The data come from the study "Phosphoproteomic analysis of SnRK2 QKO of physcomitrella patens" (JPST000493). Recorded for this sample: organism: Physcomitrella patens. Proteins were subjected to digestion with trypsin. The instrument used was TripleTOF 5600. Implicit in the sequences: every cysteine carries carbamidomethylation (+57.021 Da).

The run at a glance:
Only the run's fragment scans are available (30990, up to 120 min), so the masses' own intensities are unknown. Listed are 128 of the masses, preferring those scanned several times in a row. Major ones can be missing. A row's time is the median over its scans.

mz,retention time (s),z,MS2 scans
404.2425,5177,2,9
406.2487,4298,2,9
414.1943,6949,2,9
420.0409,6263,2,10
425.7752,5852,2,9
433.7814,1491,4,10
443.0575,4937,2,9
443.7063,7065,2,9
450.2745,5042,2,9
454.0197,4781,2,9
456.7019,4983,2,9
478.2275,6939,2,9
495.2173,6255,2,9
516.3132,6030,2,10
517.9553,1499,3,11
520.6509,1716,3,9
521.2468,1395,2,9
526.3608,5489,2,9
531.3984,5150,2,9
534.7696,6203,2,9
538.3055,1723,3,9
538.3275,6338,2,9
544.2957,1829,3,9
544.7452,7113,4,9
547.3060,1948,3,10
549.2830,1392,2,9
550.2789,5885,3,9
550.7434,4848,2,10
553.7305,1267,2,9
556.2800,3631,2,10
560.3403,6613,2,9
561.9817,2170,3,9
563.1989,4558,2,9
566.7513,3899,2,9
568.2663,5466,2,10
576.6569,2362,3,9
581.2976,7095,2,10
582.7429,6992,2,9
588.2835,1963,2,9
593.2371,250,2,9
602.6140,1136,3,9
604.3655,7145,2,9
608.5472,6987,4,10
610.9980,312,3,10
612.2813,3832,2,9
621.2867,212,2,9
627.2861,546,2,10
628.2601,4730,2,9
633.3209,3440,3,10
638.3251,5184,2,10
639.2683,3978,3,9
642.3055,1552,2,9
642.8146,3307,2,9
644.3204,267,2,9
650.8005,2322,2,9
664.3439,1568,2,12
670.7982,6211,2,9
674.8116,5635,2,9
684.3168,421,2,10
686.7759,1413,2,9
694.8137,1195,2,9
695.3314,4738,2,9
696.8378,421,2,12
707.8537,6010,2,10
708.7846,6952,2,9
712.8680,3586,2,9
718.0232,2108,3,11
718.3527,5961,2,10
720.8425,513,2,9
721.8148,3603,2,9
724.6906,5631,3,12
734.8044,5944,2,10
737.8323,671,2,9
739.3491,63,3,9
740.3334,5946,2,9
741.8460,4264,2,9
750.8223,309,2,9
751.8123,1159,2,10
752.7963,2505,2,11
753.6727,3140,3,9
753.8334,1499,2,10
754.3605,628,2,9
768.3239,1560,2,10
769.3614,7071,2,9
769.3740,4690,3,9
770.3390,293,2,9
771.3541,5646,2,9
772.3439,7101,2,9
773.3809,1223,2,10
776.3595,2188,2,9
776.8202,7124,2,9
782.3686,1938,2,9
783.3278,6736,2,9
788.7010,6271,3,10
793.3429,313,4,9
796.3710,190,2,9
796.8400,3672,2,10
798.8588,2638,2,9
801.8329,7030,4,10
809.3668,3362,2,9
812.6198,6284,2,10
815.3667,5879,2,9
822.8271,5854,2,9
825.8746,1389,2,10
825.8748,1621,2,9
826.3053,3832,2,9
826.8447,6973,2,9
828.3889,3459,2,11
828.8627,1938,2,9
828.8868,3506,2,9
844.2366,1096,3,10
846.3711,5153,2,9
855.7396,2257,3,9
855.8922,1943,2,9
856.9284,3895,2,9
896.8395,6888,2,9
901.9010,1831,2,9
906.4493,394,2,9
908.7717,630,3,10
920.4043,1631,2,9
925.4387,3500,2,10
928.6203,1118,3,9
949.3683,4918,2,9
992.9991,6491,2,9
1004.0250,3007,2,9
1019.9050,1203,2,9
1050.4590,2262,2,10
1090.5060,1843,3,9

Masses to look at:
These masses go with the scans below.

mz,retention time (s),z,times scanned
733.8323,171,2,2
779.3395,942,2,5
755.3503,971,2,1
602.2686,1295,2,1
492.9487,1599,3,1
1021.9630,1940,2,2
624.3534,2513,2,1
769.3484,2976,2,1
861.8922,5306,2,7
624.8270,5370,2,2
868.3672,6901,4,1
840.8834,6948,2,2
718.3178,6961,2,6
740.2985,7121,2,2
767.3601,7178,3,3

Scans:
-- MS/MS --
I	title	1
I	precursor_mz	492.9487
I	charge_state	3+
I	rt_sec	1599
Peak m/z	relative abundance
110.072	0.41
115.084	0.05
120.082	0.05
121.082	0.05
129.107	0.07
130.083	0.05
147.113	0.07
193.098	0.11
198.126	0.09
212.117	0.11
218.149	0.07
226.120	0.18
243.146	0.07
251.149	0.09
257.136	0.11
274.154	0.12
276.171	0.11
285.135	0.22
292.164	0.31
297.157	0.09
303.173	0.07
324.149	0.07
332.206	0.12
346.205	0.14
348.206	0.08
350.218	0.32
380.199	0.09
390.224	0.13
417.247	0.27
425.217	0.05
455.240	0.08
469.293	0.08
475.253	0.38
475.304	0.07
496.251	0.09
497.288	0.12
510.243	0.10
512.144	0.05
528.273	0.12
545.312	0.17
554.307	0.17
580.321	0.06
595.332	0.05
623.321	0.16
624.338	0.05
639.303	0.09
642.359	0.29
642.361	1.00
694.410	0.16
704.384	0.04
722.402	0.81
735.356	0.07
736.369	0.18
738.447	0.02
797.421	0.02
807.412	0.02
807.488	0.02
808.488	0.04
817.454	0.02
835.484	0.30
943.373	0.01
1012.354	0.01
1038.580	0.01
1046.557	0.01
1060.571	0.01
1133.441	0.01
Fragment assignments: y1 +K = 147.113 | y2 +A = 218.149 | y4 +GA = 346.205 | y5 +A = 417.247 | y6 +Q = 545.312 | y7 +P = 642.359 | b3 +VLH = 350.218 | b4 +F = 497.288 | b5 +G = 554.307 | b7 +PA = 722.402 | b8 +I = 835.484 | y6-NH3 = 528.273 | y13-NH3 2+ = 624.338 | b3-H2O = 332.206 | b7-H2O = 704.384 | a4 = 469.293 | a8 = 807.488 | int PQ = 226.120 | int LH = 251.149 | int HF = 285.135 | int PQA = 297.157 | int PQAGA = 425.217 | int LHFG = 455.240 | int PQAGAA = 496.251 | imm(H) = 110.072 | imm(F) = 120.082
Best match: VLHFGPAIPQAGAAK
How sure: 0.99

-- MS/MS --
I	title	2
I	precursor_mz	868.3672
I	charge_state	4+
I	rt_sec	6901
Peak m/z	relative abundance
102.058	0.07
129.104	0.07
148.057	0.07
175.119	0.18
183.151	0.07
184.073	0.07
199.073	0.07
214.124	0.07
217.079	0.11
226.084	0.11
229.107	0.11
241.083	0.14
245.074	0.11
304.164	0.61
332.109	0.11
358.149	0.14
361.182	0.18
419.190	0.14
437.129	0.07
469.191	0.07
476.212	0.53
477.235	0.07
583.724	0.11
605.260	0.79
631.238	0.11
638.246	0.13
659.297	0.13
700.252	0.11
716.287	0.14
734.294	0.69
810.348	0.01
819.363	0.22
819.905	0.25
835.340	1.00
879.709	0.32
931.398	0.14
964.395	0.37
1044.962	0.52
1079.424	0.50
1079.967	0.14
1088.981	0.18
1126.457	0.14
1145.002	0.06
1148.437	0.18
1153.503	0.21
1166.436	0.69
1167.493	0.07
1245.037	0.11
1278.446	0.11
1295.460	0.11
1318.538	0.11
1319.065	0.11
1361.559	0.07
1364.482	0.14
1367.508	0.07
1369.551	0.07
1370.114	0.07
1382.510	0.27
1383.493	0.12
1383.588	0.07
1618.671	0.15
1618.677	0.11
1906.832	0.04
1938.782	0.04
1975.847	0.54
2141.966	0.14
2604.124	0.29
Fragment assignments: y1 +R = 175.119 | y2 +E = 304.164 | y3 +D = 419.190 | y4 +G = 476.212 | y5 +E = 605.260 | y6 +E = 734.294 | y7 +T = 835.340 | y8 +E = 964.395 | y9 +D = 1079.424 | y10 +S = 1166.436 | y10 2+ = 583.724 | y12 +SE = 1382.510 | b14 = 1618.677 | b17 +IED = 1975.847 | b17 3+ = 659.297 | b18 2+ +I = 1044.962 | b23 2+ = 1318.538 | y6-H2O = 716.287 | y10-H2O = 1148.437 | y11-NH3 = 1278.446 | y12-H2O = 1364.482 | b19-NH3 2+ = 1079.967 | b22-H2O 2+ = 1245.037 | int ESD = 332.109
Best match: NNEQNLHSEHEGTQIEDISESDETEEGDER
How sure: 0.90

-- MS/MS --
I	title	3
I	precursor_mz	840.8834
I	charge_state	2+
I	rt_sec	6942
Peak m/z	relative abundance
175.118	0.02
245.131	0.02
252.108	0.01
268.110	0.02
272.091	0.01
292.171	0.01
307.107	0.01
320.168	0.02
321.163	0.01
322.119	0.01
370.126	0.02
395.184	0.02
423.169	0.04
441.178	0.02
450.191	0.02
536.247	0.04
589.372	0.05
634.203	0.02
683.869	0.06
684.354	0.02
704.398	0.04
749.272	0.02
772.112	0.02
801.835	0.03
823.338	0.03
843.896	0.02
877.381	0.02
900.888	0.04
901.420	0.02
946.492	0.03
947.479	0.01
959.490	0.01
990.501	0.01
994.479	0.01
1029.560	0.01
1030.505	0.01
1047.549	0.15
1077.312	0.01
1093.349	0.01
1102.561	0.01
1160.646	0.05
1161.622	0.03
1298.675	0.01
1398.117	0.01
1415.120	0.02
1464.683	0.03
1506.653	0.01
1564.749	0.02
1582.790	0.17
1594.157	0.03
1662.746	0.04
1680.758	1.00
Fragment assignments: y1 +R = 175.118 | y5 = 589.372 | y6 +D = 704.398 | y8 +NQ = 946.492 | y9 +T = 1047.549 | y10 +I = 1160.646 | y12 +S(+79.97)H = 1464.683 | b13 = 1506.653 | y9-NH3 = 1030.505 | y12-H3PO4 2+ = 683.869 | b4-H3PO4 = 423.169 | b5-H3PO4 = 536.247 | precursor = 1680.758
Best match: TDS(+79.97)HITNQDSTLLR
How sure: 0.90
Runners-up: T(+79.97)DSHITNQDSTLLR (prob. 0.05)
The peaks do not settle the modification site.

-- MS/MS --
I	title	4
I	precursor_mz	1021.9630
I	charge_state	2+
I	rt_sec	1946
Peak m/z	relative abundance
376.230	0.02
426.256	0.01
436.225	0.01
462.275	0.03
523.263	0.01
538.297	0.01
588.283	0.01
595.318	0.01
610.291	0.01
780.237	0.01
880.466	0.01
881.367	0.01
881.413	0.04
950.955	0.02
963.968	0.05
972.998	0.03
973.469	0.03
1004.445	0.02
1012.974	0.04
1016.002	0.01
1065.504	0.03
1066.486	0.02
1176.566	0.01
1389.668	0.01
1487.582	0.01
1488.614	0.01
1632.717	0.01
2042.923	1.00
Fragment assignments: y4 = 436.225 | y5 +S = 523.263 | y6 +S = 610.291 | y9 +PSS = 881.413 | y11 +PS = 1065.504 | b7-H2O = 538.297 | b8-H2O = 595.318 | b11-H3PO4 = 880.466 | precursor-H2O 2+ = 1012.974 | precursor = 2042.923
Best match: GLGLAGSGPTS(+79.97)PSPSSSSFGGR
How sure: 0.40
Runners-up: GLGLAGS(+79.97)GPTSPSPSSSSFGGR (prob. 0.10); GLGLAGSGPT(+79.97)SPSPSSSSFGGR (prob. 0.05)
The peaks do not settle the modification site.

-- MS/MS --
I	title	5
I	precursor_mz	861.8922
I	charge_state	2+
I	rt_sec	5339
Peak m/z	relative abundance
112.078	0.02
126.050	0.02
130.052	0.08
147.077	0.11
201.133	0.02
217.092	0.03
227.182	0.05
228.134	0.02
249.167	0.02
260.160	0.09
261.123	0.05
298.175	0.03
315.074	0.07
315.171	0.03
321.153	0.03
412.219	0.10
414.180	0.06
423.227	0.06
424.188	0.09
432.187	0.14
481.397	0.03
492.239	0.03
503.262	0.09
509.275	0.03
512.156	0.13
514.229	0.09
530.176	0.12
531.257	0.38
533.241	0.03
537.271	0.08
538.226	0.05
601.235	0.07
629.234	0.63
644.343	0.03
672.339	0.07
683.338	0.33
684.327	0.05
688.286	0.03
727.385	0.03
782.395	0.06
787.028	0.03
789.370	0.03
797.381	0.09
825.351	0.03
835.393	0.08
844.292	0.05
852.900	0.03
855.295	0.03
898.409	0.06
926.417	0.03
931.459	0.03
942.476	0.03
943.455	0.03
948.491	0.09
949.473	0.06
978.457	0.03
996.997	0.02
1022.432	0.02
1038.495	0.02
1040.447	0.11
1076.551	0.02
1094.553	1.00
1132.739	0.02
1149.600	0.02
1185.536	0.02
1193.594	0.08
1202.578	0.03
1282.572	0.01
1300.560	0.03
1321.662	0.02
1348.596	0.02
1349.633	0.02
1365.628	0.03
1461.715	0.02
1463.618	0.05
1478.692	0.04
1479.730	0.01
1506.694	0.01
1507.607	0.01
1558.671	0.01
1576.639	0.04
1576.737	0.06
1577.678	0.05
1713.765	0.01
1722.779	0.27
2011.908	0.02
Fragment assignments: y1 +Q = 147.077 | y2 +I = 260.160 | y3 +Y = 423.227 | y5 +PY = 683.338 | y6 +N = 797.381 | y9 +PVT = 1094.553 | y11 +QV = 1321.662 | b2 +S(+79.97)F = 315.074 | b5 +SQV = 629.234 | b7 +PV = 825.351 | b8 +T = 926.417 | b9 +N = 1040.447 | b11 +PY = 1300.560 | b12 +Y = 1463.618 | b13 +I = 1576.737 | y1-NH3 = 130.052 | y9-H2O = 1076.551 | b4-H3PO4 = 432.187 | b4-H2O = 512.156 | b5-H3PO4 = 531.257 | b7-H3PO4 = 727.385 | b9-H3PO4 = 942.476 | b9-H2O = 1022.432 | b11-H3PO4 = 1202.578 | b11-H2O = 1282.572 | b12-H3PO4 = 1365.628 | b13-H2O = 1558.671 | a5 = 601.235 | a8 = 898.409 | precursor-H2O 2+ = 852.900 | precursor = 1722.779 | int QV = 228.134 | int PY = 261.123 | int PVT = 298.175 | int SQVP = 412.219 | int PYY = 424.188 | int PVTNP = 509.275 | int PYYI = 537.271 | int NPYY = 538.226 | int PVTNPY = 672.339
Best match: S(+79.97)FSQVPVTNPYYIQ
How sure: 0.95

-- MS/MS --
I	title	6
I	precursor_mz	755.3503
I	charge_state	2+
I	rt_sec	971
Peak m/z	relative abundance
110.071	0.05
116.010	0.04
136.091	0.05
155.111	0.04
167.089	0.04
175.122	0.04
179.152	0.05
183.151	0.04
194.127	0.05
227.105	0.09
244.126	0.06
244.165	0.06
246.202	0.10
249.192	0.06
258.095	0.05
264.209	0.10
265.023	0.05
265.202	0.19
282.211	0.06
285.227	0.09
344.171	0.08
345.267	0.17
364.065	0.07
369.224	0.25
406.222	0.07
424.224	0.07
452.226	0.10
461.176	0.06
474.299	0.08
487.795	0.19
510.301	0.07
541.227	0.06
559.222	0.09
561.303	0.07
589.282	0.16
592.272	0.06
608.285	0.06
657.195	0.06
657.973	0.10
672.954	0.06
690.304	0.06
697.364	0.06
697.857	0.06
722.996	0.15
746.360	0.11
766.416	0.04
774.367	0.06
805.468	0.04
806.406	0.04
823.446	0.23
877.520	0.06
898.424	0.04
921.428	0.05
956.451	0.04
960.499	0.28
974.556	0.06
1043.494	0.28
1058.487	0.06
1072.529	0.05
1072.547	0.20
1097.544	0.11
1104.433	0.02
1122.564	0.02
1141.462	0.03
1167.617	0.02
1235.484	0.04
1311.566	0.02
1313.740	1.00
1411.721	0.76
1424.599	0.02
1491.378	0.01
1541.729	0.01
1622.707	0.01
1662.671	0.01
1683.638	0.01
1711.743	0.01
Fragment assignments: y3 +PPR = 369.224 | y9 = 921.428 | y10 +H = 1058.487 | b3 +ATA = 244.126 | b5 +AH = 452.226 | b6 +H = 589.282 | b9 +GGA = 774.367 | b12 +SLS(+79.97) = 1141.462 | y8-H3PO4 = 766.416 | y9-H3PO4 = 823.446 | y10-H3PO4 = 960.499 | y11-H3PO4 = 1097.544 | b11-H2O = 956.451 | b12-H3PO4 = 1043.494 | precursor-H2O 2+ = 746.360 | imm(H) = 110.071
Best match: ATAAHHGGASLS(+79.97)PPR
How sure: 0.80
Runners-up: ATAAHHGGAS(+79.97)LSPPR (prob. 0.20)
The peaks do not settle the modification site.

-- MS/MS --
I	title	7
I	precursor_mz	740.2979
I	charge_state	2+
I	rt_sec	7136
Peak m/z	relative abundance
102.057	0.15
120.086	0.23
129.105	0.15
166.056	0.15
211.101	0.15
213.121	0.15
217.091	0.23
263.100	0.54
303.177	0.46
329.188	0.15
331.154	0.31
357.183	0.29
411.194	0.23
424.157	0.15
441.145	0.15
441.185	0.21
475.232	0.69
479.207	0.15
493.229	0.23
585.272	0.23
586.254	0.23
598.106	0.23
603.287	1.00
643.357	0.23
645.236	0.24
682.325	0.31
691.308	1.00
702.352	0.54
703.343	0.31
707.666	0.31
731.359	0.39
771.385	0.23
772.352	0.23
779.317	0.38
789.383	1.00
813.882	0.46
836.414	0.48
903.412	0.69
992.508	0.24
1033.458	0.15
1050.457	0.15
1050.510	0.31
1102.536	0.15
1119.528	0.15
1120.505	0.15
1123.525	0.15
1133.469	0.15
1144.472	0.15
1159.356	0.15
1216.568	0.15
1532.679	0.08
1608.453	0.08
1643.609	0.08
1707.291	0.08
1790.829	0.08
Fragment assignments: y3 +GAR = 303.177 | y5 +GD = 475.232 | y6 +Q = 603.287 | y7 +V = 702.352 | y8 +S = 789.383 | y9 +N = 903.412 | y10 +F = 1050.510 | b2 +FD = 263.100 | y6-H2O = 585.272 | y6-NH3 = 586.254 | y8-H2O = 771.385 | y8-NH3 = 772.352 | y10-NH3 = 1033.458 | y11-H3PO4 = 1119.528 | precursor-H3PO4 2+ = 691.308
Best match: FDS(+79.97)FNSVQGDGAR
How sure: 0.99

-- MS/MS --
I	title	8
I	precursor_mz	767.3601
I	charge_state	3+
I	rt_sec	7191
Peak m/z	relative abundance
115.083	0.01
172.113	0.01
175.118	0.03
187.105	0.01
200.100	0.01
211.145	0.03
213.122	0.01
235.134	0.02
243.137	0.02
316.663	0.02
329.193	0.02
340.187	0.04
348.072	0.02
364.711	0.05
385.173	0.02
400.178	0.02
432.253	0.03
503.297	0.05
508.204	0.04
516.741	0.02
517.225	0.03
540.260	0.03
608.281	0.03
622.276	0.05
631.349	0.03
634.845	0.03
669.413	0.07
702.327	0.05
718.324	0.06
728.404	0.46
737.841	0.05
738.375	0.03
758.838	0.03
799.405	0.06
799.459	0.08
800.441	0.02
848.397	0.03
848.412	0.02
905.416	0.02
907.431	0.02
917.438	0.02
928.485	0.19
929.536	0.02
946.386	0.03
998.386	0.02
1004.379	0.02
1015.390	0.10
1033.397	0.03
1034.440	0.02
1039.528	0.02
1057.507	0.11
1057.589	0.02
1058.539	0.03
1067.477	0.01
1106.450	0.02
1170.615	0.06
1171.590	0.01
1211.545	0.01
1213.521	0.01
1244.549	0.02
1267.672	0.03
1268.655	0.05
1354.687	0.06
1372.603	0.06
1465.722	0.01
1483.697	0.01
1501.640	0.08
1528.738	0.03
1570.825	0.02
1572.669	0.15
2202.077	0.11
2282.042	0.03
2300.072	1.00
Fragment assignments: y1 +R = 175.118 | y4 +SVA = 432.253 | y5 +A = 503.297 | y6 +Q = 631.349 | y7 +P = 728.404 | y7 2+ = 364.711 | y9 +EA = 928.485 | y10 +E = 1057.507 | y11 +L = 1170.615 | y12 +P = 1267.672 | y13 +S = 1354.687 | b7 = 946.386 | b8 +S = 1033.397 | b10 2+ +PL = 622.276 | b11 +E = 1372.603 | b12 +E = 1501.640 | b13 +A = 1572.669 | y10-H2O = 1039.528 | y14-H2O = 1465.722 | b4-H3PO4 2+ = 235.134 | b5-H3PO4 2+ = 316.663 | b7-H3PO4 = 848.397 | b8-H2O = 1015.390 | b8-H2O 2+ = 508.204 | b9-H3PO4 2+ = 516.741 | b12-H3PO4 2+ = 702.327 | b13-H3PO4 2+ = 737.841 | precursor = 2300.072 | int PL = 211.145 | int PLE = 340.187
Best match: RRSS(+79.97)YSESPLEEAPQASVAR
How sure: 0.50
Runners-up: RRS(+79.97)SYSESPLEEAPQASVAR (prob. 0.40)
The peaks do not settle the modification site.

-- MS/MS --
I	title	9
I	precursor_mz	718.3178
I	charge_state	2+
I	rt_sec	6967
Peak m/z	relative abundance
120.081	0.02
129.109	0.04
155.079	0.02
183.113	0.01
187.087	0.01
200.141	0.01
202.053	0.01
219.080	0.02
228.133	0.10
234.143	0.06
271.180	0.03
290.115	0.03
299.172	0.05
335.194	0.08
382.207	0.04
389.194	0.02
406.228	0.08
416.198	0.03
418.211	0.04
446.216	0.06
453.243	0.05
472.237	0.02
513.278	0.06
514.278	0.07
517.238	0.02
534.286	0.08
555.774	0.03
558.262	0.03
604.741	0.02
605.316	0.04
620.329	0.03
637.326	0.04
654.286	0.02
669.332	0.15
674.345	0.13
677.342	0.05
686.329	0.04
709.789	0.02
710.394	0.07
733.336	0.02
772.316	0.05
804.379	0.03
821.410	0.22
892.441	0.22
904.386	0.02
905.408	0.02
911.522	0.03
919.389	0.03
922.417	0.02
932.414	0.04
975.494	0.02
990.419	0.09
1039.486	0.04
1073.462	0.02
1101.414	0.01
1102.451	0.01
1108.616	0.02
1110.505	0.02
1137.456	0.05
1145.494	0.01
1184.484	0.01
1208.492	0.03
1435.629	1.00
Fragment assignments: y2 +SK = 234.143 | y3 +T = 335.194 | y4 +A = 406.228 | y6 +GA = 534.286 | y7 +A = 605.316 | y8 +S(+79.97) = 772.316 | y9 +F = 919.389 | y10 +A = 990.419 | y11 +M(+15.99) = 1137.456 | y12 +A = 1208.492 | y13 2+ +V = 654.286 | b3 +AGV = 228.133 | b4 +A = 299.172 | b5 +M(+15.99) = 446.216 | b6 +A = 517.238 | y8-H3PO4 = 674.345 | y9-H3PO4 = 821.410 | y10-H3PO4 = 892.441 | y11-H3PO4 = 1039.486 | y11-CH4SO = 1073.462 | y12-H3PO4 = 1110.505 | y12-H3PO4 2+ = 555.774 | b5-CH4SO = 382.207 | b6-CH4SO = 453.243 | b8-H3PO4 = 733.336 | b9-H3PO4 = 804.379 | b11-H3PO4 = 932.414 | b13-H2O = 1184.484 | a3 = 200.141 | a5 = 418.211 | precursor-H3PO4 2+ = 669.332 | precursor = 1435.629 | int AM(+15.99) = 219.080 | int AM(+15.99)A = 290.115 | imm(F) = 120.081
Best match: AGVAM(+15.99)AFS(+79.97)AGAATSK
How sure: 0.99

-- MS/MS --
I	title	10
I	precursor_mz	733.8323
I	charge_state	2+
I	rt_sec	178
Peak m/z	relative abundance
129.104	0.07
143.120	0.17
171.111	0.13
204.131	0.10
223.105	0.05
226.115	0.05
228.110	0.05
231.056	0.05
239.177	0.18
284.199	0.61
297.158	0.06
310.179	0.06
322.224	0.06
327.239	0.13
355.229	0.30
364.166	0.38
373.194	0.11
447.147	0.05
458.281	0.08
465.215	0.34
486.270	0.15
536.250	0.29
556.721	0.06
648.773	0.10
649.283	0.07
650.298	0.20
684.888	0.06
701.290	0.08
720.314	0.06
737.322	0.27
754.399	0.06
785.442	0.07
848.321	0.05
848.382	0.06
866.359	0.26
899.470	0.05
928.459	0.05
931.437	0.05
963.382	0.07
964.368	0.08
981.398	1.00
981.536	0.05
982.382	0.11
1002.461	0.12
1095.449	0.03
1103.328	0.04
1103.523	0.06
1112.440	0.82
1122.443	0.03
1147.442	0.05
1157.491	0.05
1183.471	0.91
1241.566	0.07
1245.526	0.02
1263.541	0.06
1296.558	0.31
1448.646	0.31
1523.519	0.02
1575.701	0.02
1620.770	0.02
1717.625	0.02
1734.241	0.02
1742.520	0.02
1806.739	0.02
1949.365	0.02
Fragment assignments: y2 +GK = 204.131 | y3 +C = 364.166 | y4 +T = 465.215 | y5 +A = 536.250 | y6 +N = 650.298 | y7 +S = 737.322 | y8 +E = 866.359 | y9 +D = 981.398 | y10 +M = 1112.440 | y10 2+ = 556.721 | y11 +A = 1183.471 | y12 +L = 1296.558 | y12 2+ = 648.773 | b2 +GI = 171.111 | b3 +L = 284.199 | b4 +A = 355.229 | b5 +M = 486.270 | b9 = 931.437 | b10 +A = 1002.461 | b11 +T = 1103.523 | b12 +C = 1263.541 | y1-H2O = 129.104 | y9-H2O = 963.382 | y9-NH3 = 964.368 | b12-H2O = 1245.526 | a2 = 143.120 | a4 = 327.239 | a5 = 458.281
Best match: GILAMDESNATCGK
How sure: 0.99

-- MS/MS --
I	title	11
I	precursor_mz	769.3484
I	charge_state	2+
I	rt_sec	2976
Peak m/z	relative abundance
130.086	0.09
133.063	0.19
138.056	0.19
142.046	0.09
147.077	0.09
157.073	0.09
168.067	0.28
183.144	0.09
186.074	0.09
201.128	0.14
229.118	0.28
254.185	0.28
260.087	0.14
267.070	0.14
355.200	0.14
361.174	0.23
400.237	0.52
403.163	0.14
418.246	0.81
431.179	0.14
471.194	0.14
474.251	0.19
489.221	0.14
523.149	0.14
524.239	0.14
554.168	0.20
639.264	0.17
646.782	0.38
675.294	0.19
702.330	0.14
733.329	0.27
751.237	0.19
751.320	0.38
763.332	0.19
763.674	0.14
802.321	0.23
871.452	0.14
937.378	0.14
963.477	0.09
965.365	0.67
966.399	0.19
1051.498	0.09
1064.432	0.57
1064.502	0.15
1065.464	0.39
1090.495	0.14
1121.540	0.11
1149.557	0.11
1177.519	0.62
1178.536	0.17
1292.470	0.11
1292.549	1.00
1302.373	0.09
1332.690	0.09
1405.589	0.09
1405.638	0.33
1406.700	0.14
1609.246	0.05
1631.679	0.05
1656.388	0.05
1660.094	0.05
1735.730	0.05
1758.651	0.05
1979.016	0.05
Fragment assignments: y1 +N = 133.063 | y3 +DI = 361.174 | y4 +I = 474.251 | b3 +DSG = 260.087 | b8 = 802.321 | b9 +Y = 965.365 | b10 +V = 1064.432 | b11 +I = 1177.519 | b12 +D = 1292.549 | b12 2+ = 646.782 | b13 +I = 1405.638 | y2-NH3 = 229.118 | a9 = 937.378
Best match: DSGAGNHYYVIDIN
How sure: 0.99

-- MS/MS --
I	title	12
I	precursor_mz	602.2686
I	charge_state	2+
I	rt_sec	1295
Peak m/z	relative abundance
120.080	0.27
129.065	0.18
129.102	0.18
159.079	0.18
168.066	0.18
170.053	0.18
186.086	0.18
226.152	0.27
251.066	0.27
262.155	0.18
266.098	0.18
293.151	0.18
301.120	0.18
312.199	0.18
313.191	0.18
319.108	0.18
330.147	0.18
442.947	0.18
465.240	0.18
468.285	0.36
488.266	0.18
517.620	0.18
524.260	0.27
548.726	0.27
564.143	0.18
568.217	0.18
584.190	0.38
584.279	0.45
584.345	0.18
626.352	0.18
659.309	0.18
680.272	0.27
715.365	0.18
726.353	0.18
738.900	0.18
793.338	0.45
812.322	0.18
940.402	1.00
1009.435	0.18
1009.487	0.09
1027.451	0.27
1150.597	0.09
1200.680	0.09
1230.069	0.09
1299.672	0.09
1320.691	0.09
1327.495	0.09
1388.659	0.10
Fragment assignments: y5 = 524.260 | b2 +KP = 226.152 | b7 = 793.338 | b8 +F = 940.402 | b9 +S = 1027.451 | b9-H2O = 1009.435 | b9-H3PO4 2+ = 465.240 | b10-H2O 2+ = 548.726 | imm(F) = 120.080
Best match: KPS(+79.97)TGELFSSA
How sure: 0.55
Runners-up: KPST(+79.97)GELFSSA (prob. 0.40)
The peaks do not settle the modification site.

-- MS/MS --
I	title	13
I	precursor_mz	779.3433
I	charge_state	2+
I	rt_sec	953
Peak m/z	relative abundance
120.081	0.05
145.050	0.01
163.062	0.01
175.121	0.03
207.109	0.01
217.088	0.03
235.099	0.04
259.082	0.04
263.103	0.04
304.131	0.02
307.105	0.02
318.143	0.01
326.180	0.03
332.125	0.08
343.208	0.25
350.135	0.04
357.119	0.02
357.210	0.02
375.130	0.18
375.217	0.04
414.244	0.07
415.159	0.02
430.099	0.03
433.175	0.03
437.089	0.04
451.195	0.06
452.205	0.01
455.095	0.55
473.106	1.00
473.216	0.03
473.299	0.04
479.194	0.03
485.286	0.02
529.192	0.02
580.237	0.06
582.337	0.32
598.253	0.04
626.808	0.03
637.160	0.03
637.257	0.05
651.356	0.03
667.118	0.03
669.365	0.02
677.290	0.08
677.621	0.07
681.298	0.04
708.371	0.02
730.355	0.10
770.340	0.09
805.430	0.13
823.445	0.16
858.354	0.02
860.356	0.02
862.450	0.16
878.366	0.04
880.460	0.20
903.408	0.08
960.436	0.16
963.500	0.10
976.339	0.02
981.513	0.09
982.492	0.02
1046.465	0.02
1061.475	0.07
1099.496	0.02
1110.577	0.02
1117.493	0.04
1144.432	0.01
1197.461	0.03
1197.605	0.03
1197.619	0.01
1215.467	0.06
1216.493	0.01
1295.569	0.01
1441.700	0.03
Fragment assignments: y1 +R = 175.121 | y3 +PA = 343.208 | y4 +A = 414.244 | y5 +A = 485.286 | y6 +P = 582.337 | y9 +PGS(+79.97) = 903.408 | y9 2+ = 452.205 | y10 +G = 960.436 | y11 +T = 1061.475 | y13 +SF = 1295.569 | b2 +FD = 263.103 | b3 +S = 350.135 | b5 +FT = 598.253 | b9 = 976.339 | b11 +PA = 1144.432 | b12 +A = 1215.467 | y3-NH3 = 326.180 | y7-H3PO4 = 651.356 | y8-H3PO4 = 708.371 | y9-H3PO4 = 805.430 | y10-H3PO4 = 862.450 | y11-H3PO4 = 963.500 | y12-H3PO4 = 1110.577 | y13-H3PO4 = 1197.605 | b3-H2O = 332.125 | b4-H2O = 479.194 | b5-H2O = 580.237 | b6-H2O = 637.257 | b9-H3PO4 = 878.366 | b11-H3PO4 = 1046.465 | b12-H3PO4 = 1117.493 | b12-H2O = 1197.461 | precursor-H3PO4 2+ = 730.355 | precursor-H2O 2+ = 770.340 | imm(F) = 120.081
Best match: FDSFTGPGS(+79.97)PAAPAR
How sure: 0.99

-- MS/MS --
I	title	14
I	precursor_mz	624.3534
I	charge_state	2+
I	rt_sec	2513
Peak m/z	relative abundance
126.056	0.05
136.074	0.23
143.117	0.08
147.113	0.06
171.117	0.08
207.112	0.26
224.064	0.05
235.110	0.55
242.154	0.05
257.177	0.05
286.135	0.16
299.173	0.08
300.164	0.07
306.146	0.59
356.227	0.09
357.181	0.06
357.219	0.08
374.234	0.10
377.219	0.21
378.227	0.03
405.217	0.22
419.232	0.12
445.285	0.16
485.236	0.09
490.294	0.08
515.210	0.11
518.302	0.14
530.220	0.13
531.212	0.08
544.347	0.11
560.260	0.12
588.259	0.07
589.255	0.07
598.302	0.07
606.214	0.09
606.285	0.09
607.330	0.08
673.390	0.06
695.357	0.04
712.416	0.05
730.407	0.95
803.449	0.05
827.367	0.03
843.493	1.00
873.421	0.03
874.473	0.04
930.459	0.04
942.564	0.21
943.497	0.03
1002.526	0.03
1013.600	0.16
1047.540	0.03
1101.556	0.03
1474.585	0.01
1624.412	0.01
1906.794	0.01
Fragment assignments: y1 +K = 147.113 | y3 +QV = 374.234 | y4 +A = 445.285 | y5 +V = 544.347 | y6 +E = 673.390 | y7 +G = 730.407 | y8 +L = 843.493 | y9 +V = 942.564 | y10 +A = 1013.600 | b2 +AY = 235.110 | b3 +A = 306.146 | b4 +V = 405.217 | b5 +L = 518.302 | b9 = 874.473 | b10 +Q = 1002.526 | y3-NH3 = 357.219 | a2 = 207.112 | a4 = 377.219 | int VAQ = 299.173 | imm(Y) = 136.074
Best match: AYAVLGEVAQVK
How sure: 0.99

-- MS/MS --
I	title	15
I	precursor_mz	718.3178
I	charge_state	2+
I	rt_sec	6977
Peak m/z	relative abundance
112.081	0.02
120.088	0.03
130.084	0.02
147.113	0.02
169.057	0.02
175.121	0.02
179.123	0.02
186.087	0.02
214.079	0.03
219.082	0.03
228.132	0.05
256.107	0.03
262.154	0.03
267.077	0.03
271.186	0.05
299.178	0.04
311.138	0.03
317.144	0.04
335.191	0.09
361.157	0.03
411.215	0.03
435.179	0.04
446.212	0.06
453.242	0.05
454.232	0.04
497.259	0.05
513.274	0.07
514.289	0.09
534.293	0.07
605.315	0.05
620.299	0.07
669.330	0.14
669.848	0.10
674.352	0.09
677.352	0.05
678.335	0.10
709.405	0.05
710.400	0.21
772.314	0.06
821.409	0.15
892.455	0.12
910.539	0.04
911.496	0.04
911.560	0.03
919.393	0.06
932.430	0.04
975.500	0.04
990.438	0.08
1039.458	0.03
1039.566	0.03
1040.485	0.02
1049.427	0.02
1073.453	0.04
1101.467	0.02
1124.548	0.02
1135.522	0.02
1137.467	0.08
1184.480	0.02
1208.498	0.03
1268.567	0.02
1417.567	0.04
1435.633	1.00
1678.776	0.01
Same precursor as scan 9 and at about the same time. Shared peaks include scan 9's y3, y6, y7, y8, y9, y10, y11 and y12.
Fragment assignments: y1 +K = 147.113 | y3 +TS = 335.191 | y6 +GAA = 534.293 | y7 +A = 605.315 | y8 +S(+79.97) = 772.314 | y9 +F = 919.393 | y10 +A = 990.438 | y11 +M(+15.99) = 1137.467 | y12 +A = 1208.498 | b3 +AGV = 228.132 | b5 +AM(+15.99) = 446.212 | y1-NH3 = 130.084 | y8-H3PO4 = 674.352 | y9-H3PO4 = 821.409 | y9-H3PO4 2+ = 411.215 | y10-H3PO4 = 892.455 | b11-H3PO4 = 932.430 | b13-H2O = 1184.480 | precursor-H3PO4 2+ = 669.330 | precursor = 1435.633
Best match: AGVAM(+15.99)AFS(+79.97)AGAATSK
How sure: 0.99

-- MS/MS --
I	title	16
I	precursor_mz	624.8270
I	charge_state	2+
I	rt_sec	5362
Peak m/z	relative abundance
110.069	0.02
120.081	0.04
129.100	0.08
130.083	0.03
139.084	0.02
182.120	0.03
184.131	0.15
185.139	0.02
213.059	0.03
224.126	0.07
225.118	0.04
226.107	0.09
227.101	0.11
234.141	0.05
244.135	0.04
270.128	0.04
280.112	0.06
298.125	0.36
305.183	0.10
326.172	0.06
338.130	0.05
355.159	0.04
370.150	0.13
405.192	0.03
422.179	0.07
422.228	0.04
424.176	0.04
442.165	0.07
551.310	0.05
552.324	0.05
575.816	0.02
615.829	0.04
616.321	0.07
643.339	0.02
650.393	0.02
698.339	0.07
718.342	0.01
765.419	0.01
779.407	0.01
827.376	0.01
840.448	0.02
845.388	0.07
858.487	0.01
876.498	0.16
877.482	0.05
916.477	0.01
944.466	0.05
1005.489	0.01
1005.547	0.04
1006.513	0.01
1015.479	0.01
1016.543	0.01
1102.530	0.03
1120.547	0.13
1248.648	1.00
Fragment assignments: y2 +SK = 234.141 | y3 +A = 305.183 | y5 +FV = 551.310 | y6 +V = 650.393 | y8 +PE = 876.498 | y10 +DE = 1120.547 | b6 = 698.339 | b7 +F = 845.388 | b8 +V = 944.466 | b10 +AS = 1102.530 | y1-H2O = 129.100 | y8-H2O = 858.487 | b2-NH3 = 227.101 | b3-H2O = 355.159 | b7-H2O = 827.376 | a8 = 916.477 | precursor-H2O 2+ = 615.829 | precursor-NH3 2+ = 616.321 | precursor = 1248.648 | int PEVFVA = 643.339 | imm(F) = 120.081
Best match: KDEPEVFVASK
How sure: 0.99

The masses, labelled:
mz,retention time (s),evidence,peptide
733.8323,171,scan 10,GILAMDESNATCGK
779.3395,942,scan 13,FDSFTGPGS(+79.97)PAAPAR
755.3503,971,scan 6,ATAAHHGGASLS(+79.97)PPR (site uncertain)
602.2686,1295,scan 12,KPS(+79.97)TGELFSSA (site uncertain)
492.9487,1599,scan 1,VLHFGPAIPQAGAAK
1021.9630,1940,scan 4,GLGLAGSGPTS(+79.97)PSPSSSSFGGR (only a guess)
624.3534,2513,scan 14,AYAVLGEVAQVK
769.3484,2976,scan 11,DSGAGNHYYVIDIN
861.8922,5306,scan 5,S(+79.97)FSQVPVTNPYYIQ
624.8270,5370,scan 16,KDEPEVFVASK
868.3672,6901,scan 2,NNEQNLHSEHEGTQIEDISESDETEEGDER
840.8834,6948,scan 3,TDS(+79.97)HITNQDSTLLR (site uncertain)
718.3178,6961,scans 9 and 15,AGVAM(+15.99)AFS(+79.97)AGAATSK
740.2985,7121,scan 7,FDS(+79.97)FNSVQGDGAR
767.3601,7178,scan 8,RRSS(+79.97)YSESPLEEAPQASVAR (site uncertain)